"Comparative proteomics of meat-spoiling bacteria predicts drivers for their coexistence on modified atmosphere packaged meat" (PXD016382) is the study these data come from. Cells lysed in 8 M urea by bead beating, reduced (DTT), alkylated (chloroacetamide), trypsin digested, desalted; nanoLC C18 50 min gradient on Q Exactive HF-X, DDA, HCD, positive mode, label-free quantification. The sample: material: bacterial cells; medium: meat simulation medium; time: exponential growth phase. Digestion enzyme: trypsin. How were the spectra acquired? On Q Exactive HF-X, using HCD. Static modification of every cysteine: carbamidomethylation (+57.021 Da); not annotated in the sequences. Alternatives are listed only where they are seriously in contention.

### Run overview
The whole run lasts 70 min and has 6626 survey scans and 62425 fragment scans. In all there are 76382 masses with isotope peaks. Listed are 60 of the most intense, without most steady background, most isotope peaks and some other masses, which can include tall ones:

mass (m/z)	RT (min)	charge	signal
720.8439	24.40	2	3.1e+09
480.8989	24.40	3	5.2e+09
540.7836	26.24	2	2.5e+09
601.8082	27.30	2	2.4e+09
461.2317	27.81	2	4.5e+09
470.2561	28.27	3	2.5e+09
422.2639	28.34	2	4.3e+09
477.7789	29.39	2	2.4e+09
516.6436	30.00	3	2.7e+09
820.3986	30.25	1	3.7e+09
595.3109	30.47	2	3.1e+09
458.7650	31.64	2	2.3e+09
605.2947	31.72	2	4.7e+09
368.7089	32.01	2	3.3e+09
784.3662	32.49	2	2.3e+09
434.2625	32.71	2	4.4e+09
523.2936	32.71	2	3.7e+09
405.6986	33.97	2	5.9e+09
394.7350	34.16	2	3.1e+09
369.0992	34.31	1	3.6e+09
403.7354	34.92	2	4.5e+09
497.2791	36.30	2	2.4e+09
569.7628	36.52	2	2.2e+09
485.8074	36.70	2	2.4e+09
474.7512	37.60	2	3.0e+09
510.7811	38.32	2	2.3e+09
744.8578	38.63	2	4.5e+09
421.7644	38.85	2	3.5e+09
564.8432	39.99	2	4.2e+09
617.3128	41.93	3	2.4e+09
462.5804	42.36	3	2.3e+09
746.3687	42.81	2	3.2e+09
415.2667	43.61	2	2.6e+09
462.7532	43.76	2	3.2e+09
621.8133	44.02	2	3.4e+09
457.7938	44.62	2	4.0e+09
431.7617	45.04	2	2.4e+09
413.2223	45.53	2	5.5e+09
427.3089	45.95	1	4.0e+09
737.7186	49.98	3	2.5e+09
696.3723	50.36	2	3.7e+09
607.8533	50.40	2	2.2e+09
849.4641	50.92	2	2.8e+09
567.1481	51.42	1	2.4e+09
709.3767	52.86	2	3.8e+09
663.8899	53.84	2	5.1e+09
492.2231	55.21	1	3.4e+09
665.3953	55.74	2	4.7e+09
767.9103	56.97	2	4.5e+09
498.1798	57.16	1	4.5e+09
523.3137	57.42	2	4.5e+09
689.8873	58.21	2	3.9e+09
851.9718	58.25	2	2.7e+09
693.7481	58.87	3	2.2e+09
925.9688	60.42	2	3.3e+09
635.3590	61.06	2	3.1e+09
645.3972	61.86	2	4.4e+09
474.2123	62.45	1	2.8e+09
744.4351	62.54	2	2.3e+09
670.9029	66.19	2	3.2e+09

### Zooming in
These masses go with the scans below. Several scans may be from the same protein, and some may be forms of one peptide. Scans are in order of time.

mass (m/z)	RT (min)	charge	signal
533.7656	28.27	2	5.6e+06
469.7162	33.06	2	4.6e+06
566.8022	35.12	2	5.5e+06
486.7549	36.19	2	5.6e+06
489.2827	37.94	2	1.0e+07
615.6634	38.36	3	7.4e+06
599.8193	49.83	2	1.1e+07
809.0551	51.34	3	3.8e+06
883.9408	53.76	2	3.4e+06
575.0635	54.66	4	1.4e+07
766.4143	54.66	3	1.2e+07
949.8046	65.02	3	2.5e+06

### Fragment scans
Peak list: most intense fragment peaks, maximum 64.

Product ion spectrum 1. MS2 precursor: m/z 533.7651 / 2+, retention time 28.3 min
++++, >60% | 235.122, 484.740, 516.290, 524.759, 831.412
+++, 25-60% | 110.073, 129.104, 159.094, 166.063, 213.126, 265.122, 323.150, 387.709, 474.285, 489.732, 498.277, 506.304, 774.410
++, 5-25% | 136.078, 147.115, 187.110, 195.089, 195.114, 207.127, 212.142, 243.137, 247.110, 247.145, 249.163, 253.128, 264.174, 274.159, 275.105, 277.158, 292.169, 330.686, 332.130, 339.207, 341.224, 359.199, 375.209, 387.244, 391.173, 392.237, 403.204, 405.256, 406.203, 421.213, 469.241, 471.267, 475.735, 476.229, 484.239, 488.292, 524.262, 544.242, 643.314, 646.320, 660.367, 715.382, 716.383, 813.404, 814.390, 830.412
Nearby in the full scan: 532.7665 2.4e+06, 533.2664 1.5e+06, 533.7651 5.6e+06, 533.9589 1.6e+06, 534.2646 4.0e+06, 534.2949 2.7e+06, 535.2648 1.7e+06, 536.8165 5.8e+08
Ions assigned: y1-H2O at 129.104; immonium Y at 136.078; y1 at 147.115; immonium W at 159.094; a2 at 265.122; b2-H2O at 275.105; y5^2 at 330.686; b3-H2O at 332.130; y6^2 at 359.199; y7^2 at 387.709; y8^2 at 469.241; y4 at 474.285; prec-H2O^2 at 524.759; y5 at 660.367; y7 at 774.410
Rank 1: EYGGWGNRK (confidence 99%)
Source protein: 6-phospho-beta-glucosidase (RAK27_02795, A0AAW9JQ21)

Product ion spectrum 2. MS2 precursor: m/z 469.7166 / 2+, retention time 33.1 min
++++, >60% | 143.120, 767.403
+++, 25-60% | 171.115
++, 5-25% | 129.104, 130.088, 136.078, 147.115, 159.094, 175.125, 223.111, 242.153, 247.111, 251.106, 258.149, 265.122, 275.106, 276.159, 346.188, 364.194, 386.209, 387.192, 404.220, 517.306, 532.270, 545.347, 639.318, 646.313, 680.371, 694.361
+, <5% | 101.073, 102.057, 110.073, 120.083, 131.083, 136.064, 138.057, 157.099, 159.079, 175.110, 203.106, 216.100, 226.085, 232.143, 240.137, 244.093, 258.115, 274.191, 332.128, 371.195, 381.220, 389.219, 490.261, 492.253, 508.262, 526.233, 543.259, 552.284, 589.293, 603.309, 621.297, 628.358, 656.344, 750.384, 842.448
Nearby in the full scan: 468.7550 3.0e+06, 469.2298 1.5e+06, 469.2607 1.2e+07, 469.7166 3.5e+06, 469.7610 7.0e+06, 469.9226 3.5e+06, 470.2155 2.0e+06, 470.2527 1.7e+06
Against scan 1, the neutral mass is about 128.10 Da lighter. Shifted by that mass: scan 1's y4 to 346.188 (y3 here), y5 to 532.270 (y4 here), y7 to 646.313 (y6 here).
Ions assigned: a1 at 102.057; immonium Y at 136.078; immonium W at 159.094; a2 at 265.122; b2-H2O at 275.106; b3-H2O at 332.128; y3 at 346.188; y4 at 532.270; y5 at 589.293; y6 at 646.313
Rank 1: EYGGWGNR (confidence 98%)
Source protein: 6-phospho-beta-glucosidase (RAK27_02795, A0AAW9JQ21)

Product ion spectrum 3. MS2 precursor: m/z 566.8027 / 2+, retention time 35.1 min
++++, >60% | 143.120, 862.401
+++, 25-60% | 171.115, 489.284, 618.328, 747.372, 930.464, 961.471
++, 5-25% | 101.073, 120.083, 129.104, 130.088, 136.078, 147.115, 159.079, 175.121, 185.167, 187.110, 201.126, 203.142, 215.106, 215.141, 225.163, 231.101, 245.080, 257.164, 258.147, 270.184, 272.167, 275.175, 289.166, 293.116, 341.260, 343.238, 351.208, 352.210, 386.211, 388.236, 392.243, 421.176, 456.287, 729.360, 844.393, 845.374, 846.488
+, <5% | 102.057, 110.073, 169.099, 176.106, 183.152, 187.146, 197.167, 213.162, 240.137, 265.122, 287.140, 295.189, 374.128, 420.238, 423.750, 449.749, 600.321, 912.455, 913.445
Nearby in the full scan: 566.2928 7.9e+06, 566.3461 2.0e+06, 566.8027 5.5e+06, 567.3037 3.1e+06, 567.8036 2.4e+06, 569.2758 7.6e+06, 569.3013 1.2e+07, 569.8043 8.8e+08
Ions assigned: y2 at 203.142; b3 at 341.260; b4 at 456.287; b9-H2O at 912.455; b9 at 930.464
Rank 1: KVIDTNGSDLA (confidence 90%)
Source protein: 6-phospho-beta-glucosidase (RAK27_02795, A0AAW9JQ21)

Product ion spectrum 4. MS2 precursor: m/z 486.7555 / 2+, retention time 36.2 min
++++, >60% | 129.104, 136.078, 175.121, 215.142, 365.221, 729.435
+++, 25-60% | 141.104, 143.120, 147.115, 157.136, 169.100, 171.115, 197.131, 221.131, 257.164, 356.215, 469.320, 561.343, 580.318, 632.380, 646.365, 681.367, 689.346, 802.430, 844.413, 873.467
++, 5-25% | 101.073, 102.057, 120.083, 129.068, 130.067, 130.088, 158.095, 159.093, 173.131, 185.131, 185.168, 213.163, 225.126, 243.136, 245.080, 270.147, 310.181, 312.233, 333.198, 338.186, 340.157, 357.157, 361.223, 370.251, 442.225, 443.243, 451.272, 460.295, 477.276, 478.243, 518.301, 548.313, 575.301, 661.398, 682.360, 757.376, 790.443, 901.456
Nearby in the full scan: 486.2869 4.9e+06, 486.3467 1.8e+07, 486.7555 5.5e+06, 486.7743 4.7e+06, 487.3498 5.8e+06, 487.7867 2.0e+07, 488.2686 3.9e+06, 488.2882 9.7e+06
Ions assigned: immonium F at 120.083; y1-NH3 at 130.088; immonium Y at 136.078; y1 at 147.115; immonium W at 159.093; y2 at 310.181; prec-NH3^2 at 478.243; y5 at 757.376; y6 at 844.413
Rank 1: KSFNWYK (confidence 95%)
Source protein: 6-phospho-beta-glucosidase (RAK27_02795, A0AAW9JQ21)

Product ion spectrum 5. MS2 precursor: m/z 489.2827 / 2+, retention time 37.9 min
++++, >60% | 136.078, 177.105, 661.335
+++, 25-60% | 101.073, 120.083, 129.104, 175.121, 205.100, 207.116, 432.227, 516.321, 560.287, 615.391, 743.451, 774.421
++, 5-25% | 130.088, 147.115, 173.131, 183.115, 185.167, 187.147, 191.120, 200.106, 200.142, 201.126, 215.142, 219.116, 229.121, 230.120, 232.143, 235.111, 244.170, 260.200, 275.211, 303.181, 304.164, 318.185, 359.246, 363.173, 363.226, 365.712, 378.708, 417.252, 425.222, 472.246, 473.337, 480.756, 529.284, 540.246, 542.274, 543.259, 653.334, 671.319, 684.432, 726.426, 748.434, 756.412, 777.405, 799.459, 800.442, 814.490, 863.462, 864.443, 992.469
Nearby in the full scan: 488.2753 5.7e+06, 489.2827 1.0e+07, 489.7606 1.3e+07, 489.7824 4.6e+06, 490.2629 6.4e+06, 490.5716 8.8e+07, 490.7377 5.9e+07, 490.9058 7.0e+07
Ions assigned: immonium Q at 101.073; immonium Y at 136.078; y1 at 175.121; a2 at 207.116; b2 at 235.111; y2 at 304.164; b3 at 363.173; y6-H2O^2 at 363.226; y3 at 417.252; y4 at 516.321; y5 at 615.391; y6-NH3 at 726.426; y6 at 743.451; y7 at 814.490
Rank 1: YAQVVLER (confidence 99%)
Source protein: 6-phospho-beta-glucosidase (RAK27_02795, A0AAW9JQ21)

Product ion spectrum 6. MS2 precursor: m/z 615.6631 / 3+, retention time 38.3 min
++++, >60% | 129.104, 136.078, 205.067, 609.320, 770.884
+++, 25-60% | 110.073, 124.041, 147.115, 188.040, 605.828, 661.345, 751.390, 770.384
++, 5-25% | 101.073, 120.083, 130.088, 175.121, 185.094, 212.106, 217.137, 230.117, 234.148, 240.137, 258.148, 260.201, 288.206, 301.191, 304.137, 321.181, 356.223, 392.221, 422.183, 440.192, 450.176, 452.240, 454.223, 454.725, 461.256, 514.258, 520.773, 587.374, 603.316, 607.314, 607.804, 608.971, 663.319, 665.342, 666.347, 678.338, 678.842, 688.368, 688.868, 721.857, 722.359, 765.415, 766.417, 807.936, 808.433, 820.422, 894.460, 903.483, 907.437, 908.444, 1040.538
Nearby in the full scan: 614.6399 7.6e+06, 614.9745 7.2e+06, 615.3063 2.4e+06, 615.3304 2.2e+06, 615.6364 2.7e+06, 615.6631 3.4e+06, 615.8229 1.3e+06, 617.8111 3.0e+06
Ions assigned: a1 at 101.073; immonium H at 110.073; immonium F at 120.083; y1-H2O at 129.104; y1-NH3 at 130.088; immonium Y at 136.078; y1 at 147.115; b2-H2O at 212.106; b2 at 230.117; y2 at 234.148; VAS-H2O internal at 240.137; VAS internal at 258.148; y3 at 321.181; y4 at 392.221; y8^2 at 452.240; y9^2 at 520.773; y11^2 at 605.828; prec-H2O^3 at 609.320; y12-NH3^2 at 661.345; y13^2 at 751.390; y7 at 766.417; y14^2 at 807.936; y14^2 isotope at 808.433; y8 at 903.483; y9 at 1040.538
Rank 1: QTIYQGLHHQFVASSK via the M+1 peak (confidence 99%)
Source protein: 6-phospho-beta-glucosidase (RAK27_02795, A0AAW9JQ21)

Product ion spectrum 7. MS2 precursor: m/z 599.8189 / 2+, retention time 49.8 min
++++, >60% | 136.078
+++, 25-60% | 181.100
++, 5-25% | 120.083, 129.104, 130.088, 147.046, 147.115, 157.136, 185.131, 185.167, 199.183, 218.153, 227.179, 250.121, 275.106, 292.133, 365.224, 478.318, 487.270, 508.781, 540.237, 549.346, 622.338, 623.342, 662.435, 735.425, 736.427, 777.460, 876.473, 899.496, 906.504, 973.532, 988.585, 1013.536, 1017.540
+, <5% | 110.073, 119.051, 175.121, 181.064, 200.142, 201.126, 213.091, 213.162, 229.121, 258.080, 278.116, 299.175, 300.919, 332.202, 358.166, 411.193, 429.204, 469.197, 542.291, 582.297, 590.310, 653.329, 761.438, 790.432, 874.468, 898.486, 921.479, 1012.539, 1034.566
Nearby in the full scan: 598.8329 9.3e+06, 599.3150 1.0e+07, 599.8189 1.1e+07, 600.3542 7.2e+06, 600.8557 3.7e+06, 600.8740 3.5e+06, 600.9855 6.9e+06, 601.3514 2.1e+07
Ions assigned: immonium F at 120.083; y1-H2O at 129.104; y1-NH3 at 130.088; immonium Y at 136.078; y1 at 147.115; IA-CO internal at 157.136; IA internal at 185.131; y2-H2O at 200.142; y2-NH3 at 201.126; y2 at 218.153; DI internal at 229.121; b2-NH3 at 275.106; b2 at 292.133; ALF internal at 332.202; EDI internal at 358.166; y3 at 365.224; EDIA internal at 429.204; y9-H2O^2 at 508.781; y5 at 549.346; prec-H2O^2 at 590.310; y6 at 662.435; y7 at 777.460; y8 at 906.504; y9-NH3 at 1017.540; y9 at 1034.566
Rank 1: YQEDIALFAK via the M+1 peak (confidence 99%)
Source protein: 6-phospho-beta-glucosidase (RAK27_02795, A0AAW9JQ21)

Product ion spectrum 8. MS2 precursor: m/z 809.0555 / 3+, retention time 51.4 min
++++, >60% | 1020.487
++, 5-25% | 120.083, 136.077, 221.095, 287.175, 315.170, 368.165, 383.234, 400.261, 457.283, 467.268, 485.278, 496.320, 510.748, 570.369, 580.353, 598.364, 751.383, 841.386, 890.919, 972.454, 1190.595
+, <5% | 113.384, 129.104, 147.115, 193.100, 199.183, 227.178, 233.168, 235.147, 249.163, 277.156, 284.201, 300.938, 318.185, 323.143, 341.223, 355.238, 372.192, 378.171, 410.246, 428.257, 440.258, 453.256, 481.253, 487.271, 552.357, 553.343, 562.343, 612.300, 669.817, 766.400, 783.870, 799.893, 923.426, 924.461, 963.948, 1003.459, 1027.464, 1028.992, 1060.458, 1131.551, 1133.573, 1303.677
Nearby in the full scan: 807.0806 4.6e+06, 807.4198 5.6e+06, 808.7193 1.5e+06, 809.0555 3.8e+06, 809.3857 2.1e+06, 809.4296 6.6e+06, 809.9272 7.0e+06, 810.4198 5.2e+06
Ions assigned: immonium F at 120.083; y1-H2O at 129.104; immonium Y at 136.077; y1 at 147.115; a2 at 193.100; b2 at 221.095; IY-CO internal at 249.163; IY internal at 277.156; GFI internal at 318.185; b3 at 368.165; YVD internal at 378.171; a4 at 453.256; b4 at 481.253; y11^2 at 612.300; y12^2 at 669.817; y6 at 766.400; y14^2 at 783.870; y15^2 at 841.386; y16^2 at 890.919; y8 at 924.461; y17-NH3^2 at 963.948; y17^2 at 972.454; y18-NH3^2 at 1020.487; y18^2 at 1028.992
Rank 1: YGFIYVDLDDNGQGTGNRYEK via the M+1 peak (confidence 99%)
Source protein: 6-phospho-beta-glucosidase (RAK27_02795, A0AAW9JQ21)

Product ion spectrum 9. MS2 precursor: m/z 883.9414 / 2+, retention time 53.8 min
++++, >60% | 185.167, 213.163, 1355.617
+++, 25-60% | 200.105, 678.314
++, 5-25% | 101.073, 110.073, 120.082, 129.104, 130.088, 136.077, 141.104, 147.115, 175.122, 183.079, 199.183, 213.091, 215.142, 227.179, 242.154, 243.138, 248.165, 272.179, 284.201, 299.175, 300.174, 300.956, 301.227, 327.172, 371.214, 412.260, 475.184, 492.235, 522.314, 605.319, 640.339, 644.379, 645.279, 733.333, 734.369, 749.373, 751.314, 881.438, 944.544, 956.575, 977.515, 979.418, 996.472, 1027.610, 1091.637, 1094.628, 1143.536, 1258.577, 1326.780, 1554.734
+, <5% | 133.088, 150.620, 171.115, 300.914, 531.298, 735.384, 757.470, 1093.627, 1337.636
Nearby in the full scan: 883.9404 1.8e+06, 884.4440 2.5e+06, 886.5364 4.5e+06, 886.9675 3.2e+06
Ions assigned: immonium Q at 101.073; immonium F at 120.082; y1-H2O at 129.104; y1-NH3 at 130.088; y1 at 147.115; VA internal at 171.115; a2 at 185.167; AQ internal at 200.105; PD internal at 213.091; b2 at 213.163; EI-CO internal at 215.142; EI internal at 243.138; y2 at 248.165; b3 at 284.201; VAQ internal at 299.175; b4 at 412.260; y4 at 492.235; y5 at 605.319; y11^2 at 678.314; y12-H2O^2 at 733.333; y6 at 734.369; y7 at 881.438; y8 at 996.472; y9 at 1143.536; y11 at 1355.617
Rank 1: IVAQPDFDFEIDETK (confidence 99%)
Source protein: 6-phospho-beta-glucosidase (RAK27_02795, A0AAW9JQ21)

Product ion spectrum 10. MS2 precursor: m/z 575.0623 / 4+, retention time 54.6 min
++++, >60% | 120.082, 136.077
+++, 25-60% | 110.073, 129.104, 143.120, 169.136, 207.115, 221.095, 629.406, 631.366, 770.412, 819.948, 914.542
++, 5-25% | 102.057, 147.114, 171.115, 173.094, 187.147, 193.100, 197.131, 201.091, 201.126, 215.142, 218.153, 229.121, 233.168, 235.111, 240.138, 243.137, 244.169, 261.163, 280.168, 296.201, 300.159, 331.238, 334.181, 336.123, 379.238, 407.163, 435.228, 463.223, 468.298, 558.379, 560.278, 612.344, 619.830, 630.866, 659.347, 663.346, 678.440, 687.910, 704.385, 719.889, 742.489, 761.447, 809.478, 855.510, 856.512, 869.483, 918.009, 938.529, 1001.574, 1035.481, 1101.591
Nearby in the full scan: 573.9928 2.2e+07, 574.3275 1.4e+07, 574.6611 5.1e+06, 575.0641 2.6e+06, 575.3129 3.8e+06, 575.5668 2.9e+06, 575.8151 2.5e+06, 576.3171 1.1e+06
Ions assigned: immonium E at 102.057; immonium H at 110.073; y1-H2O at 129.104; immonium Y at 136.077; GI-CO internal at 143.120; y1 at 147.114; PV-CO internal at 169.136; GI internal at 171.115; TI-CO internal at 187.147; a2 at 193.100; PV internal at 197.131; y2-NH3 at 201.126; TI internal at 215.142; y2 at 218.153; b2 at 221.095; IE internal at 243.137; PVV internal at 296.201; GIE internal at 300.159; y3 at 331.238; b3 at 334.181; a4 at 435.228; b4 at 463.223; y4 at 468.298; b5 at 560.278; y16^3 at 612.344; y10^2 at 619.830; b6 at 659.347; y11^2 at 663.346; y6 at 678.440; y12^2 at 719.889; y13^2 at 770.412; y7 at 809.478; y14^2 at 819.948; y15^2 at 869.483; y16^2 at 918.009; y8 at 938.529; y9 at 1101.591
Rank 1: YGIEPVVTISHYEMPLHLAK (confidence 99%)
Source protein: 6-phospho-beta-glucosidase (RAK27_02795, A0AAW9JQ21)

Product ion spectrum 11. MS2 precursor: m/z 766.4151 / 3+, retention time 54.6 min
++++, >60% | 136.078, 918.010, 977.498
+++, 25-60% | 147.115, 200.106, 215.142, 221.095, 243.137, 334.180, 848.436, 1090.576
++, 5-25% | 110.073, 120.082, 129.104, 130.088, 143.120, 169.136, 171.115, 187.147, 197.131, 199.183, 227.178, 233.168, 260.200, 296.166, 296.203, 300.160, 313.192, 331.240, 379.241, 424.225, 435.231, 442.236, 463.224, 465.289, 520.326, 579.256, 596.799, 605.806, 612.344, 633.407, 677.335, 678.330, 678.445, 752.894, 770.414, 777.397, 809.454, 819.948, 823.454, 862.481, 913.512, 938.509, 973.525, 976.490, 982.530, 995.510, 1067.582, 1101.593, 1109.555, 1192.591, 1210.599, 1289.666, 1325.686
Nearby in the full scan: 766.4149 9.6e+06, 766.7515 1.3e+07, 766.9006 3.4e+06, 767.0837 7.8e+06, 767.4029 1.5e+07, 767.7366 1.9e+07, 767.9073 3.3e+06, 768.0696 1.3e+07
Same neutral mass as scan 10, at another charge and at about the same time. Shared peaks include scan 10's b4, y1, y3, y6, y9, y13^2, y14^2 and y16^2.
Ions assigned: immonium H at 110.073; y1-H2O at 129.104; y1-NH3 at 130.088; immonium Y at 136.078; y1 at 147.115; b2 at 221.095; PVV internal at 296.203; GIE internal at 300.160; y3 at 331.240; b3 at 334.180; a4 at 435.231; b4 at 463.224; y6 at 678.445; y13^2 at 770.414; y14^2 at 819.948; y16^2 at 918.010; y17-H2O^2 at 973.525; y17^2 at 982.530; y19^2 at 1067.582; y9 at 1101.593; y11 at 1325.686
Rank 1: YGIEPVVTISHYEMPLHLAK (confidence 98%)
Source protein: 6-phospho-beta-glucosidase (RAK27_02795, A0AAW9JQ21)
Likely also present: IITHPNFNGNTLDNDIM(ox)LIK, charge 3, m/z 767.07; its peaks: b2 at 227.178; y2 at 260.200; b4 at 465.289; y4 at 520.326; y5 at 633.407; b7 at 823.454; y7 at 862.481

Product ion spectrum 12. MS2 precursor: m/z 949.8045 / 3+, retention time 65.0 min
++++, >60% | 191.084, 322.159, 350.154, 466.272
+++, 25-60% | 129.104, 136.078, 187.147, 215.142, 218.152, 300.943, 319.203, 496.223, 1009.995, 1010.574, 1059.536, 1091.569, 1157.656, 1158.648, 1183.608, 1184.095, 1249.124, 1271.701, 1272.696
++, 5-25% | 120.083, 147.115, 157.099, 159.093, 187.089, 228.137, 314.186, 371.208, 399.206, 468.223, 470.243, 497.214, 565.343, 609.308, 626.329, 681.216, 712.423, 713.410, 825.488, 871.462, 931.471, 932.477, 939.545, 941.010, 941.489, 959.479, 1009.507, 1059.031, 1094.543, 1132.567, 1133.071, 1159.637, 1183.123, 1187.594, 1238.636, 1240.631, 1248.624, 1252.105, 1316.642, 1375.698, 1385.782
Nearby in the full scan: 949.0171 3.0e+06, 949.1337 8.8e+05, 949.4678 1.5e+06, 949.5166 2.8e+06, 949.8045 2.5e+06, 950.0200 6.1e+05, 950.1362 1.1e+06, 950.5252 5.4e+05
Ions assigned: immonium F at 120.083; y1-H2O at 129.104; immonium Y at 136.078; y1 at 147.115; immonium W at 159.093; a2 at 322.159; b2 at 350.154; y19^2 at 1059.031; y19^2 isotope at 1059.536; y10 at 1091.569; y20^2 at 1132.567; y20^2 isotope at 1133.071; y11 at 1238.636; y22^2 at 1248.624; y22^2 isotope at 1249.124; y12 at 1375.698
Rank 1: YWMTFNEINSALHFPVMSQGLTMK via the M+2 peak (confidence 45%); alternatively YWMTFN(deam)EINSALHFPVMSQGLTMK via the M+1 peak (confidence 25%); alternatively YWMTFNEIN(deam)SALHFPVMSQGLTMK via the M+1 peak (confidence 20%)
Either deamidation, or the instrument picked a heavier isotope.
Source protein: 6-phospho-beta-glucosidase (RAK27_02795, A0AAW9JQ21)

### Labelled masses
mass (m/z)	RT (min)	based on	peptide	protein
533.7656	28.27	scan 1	EYGGWGNRK	6-phospho-beta-glucosidase (A0AAW9JQ21)
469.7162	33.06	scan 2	EYGGWGNR	6-phospho-beta-glucosidase (A0AAW9JQ21)
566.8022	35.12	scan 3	KVIDTNGSDLA	6-phospho-beta-glucosidase (A0AAW9JQ21)
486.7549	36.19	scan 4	KSFNWYK	6-phospho-beta-glucosidase (A0AAW9JQ21)
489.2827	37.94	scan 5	YAQVVLER	6-phospho-beta-glucosidase (A0AAW9JQ21)
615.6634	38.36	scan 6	QTIYQGLHHQFVASSK via the M+1 peak	6-phospho-beta-glucosidase (A0AAW9JQ21)
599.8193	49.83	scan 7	YQEDIALFAK via the M+1 peak	6-phospho-beta-glucosidase (A0AAW9JQ21)
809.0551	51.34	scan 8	YGFIYVDLDDNGQGTGNRYEK via the M+1 peak	6-phospho-beta-glucosidase (A0AAW9JQ21)
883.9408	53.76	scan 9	IVAQPDFDFEIDETK	6-phospho-beta-glucosidase (A0AAW9JQ21)
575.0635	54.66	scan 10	YGIEPVVTISHYEMPLHLAK	6-phospho-beta-glucosidase (A0AAW9JQ21)
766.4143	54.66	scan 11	YGIEPVVTISHYEMPLHLAK	6-phospho-beta-glucosidase (A0AAW9JQ21)
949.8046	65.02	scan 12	YWMTFNEINSALHFPVMSQGLTMK via the M+2 peak (uncertain)	6-phospho-beta-glucosidase (A0AAW9JQ21)

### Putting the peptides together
- Scans 1, 2, 3, 4, 5, 6, 7, 8, 9, 10, 11 and 12: 11 peptides of 6-phospho-beta-glucosidase (RAK27_02795, A0AAW9JQ21). These scans cover residues 49-63, 78-87, 129-157, 165-172, 179-202, 209-224 and 443-481 of its 481 residues.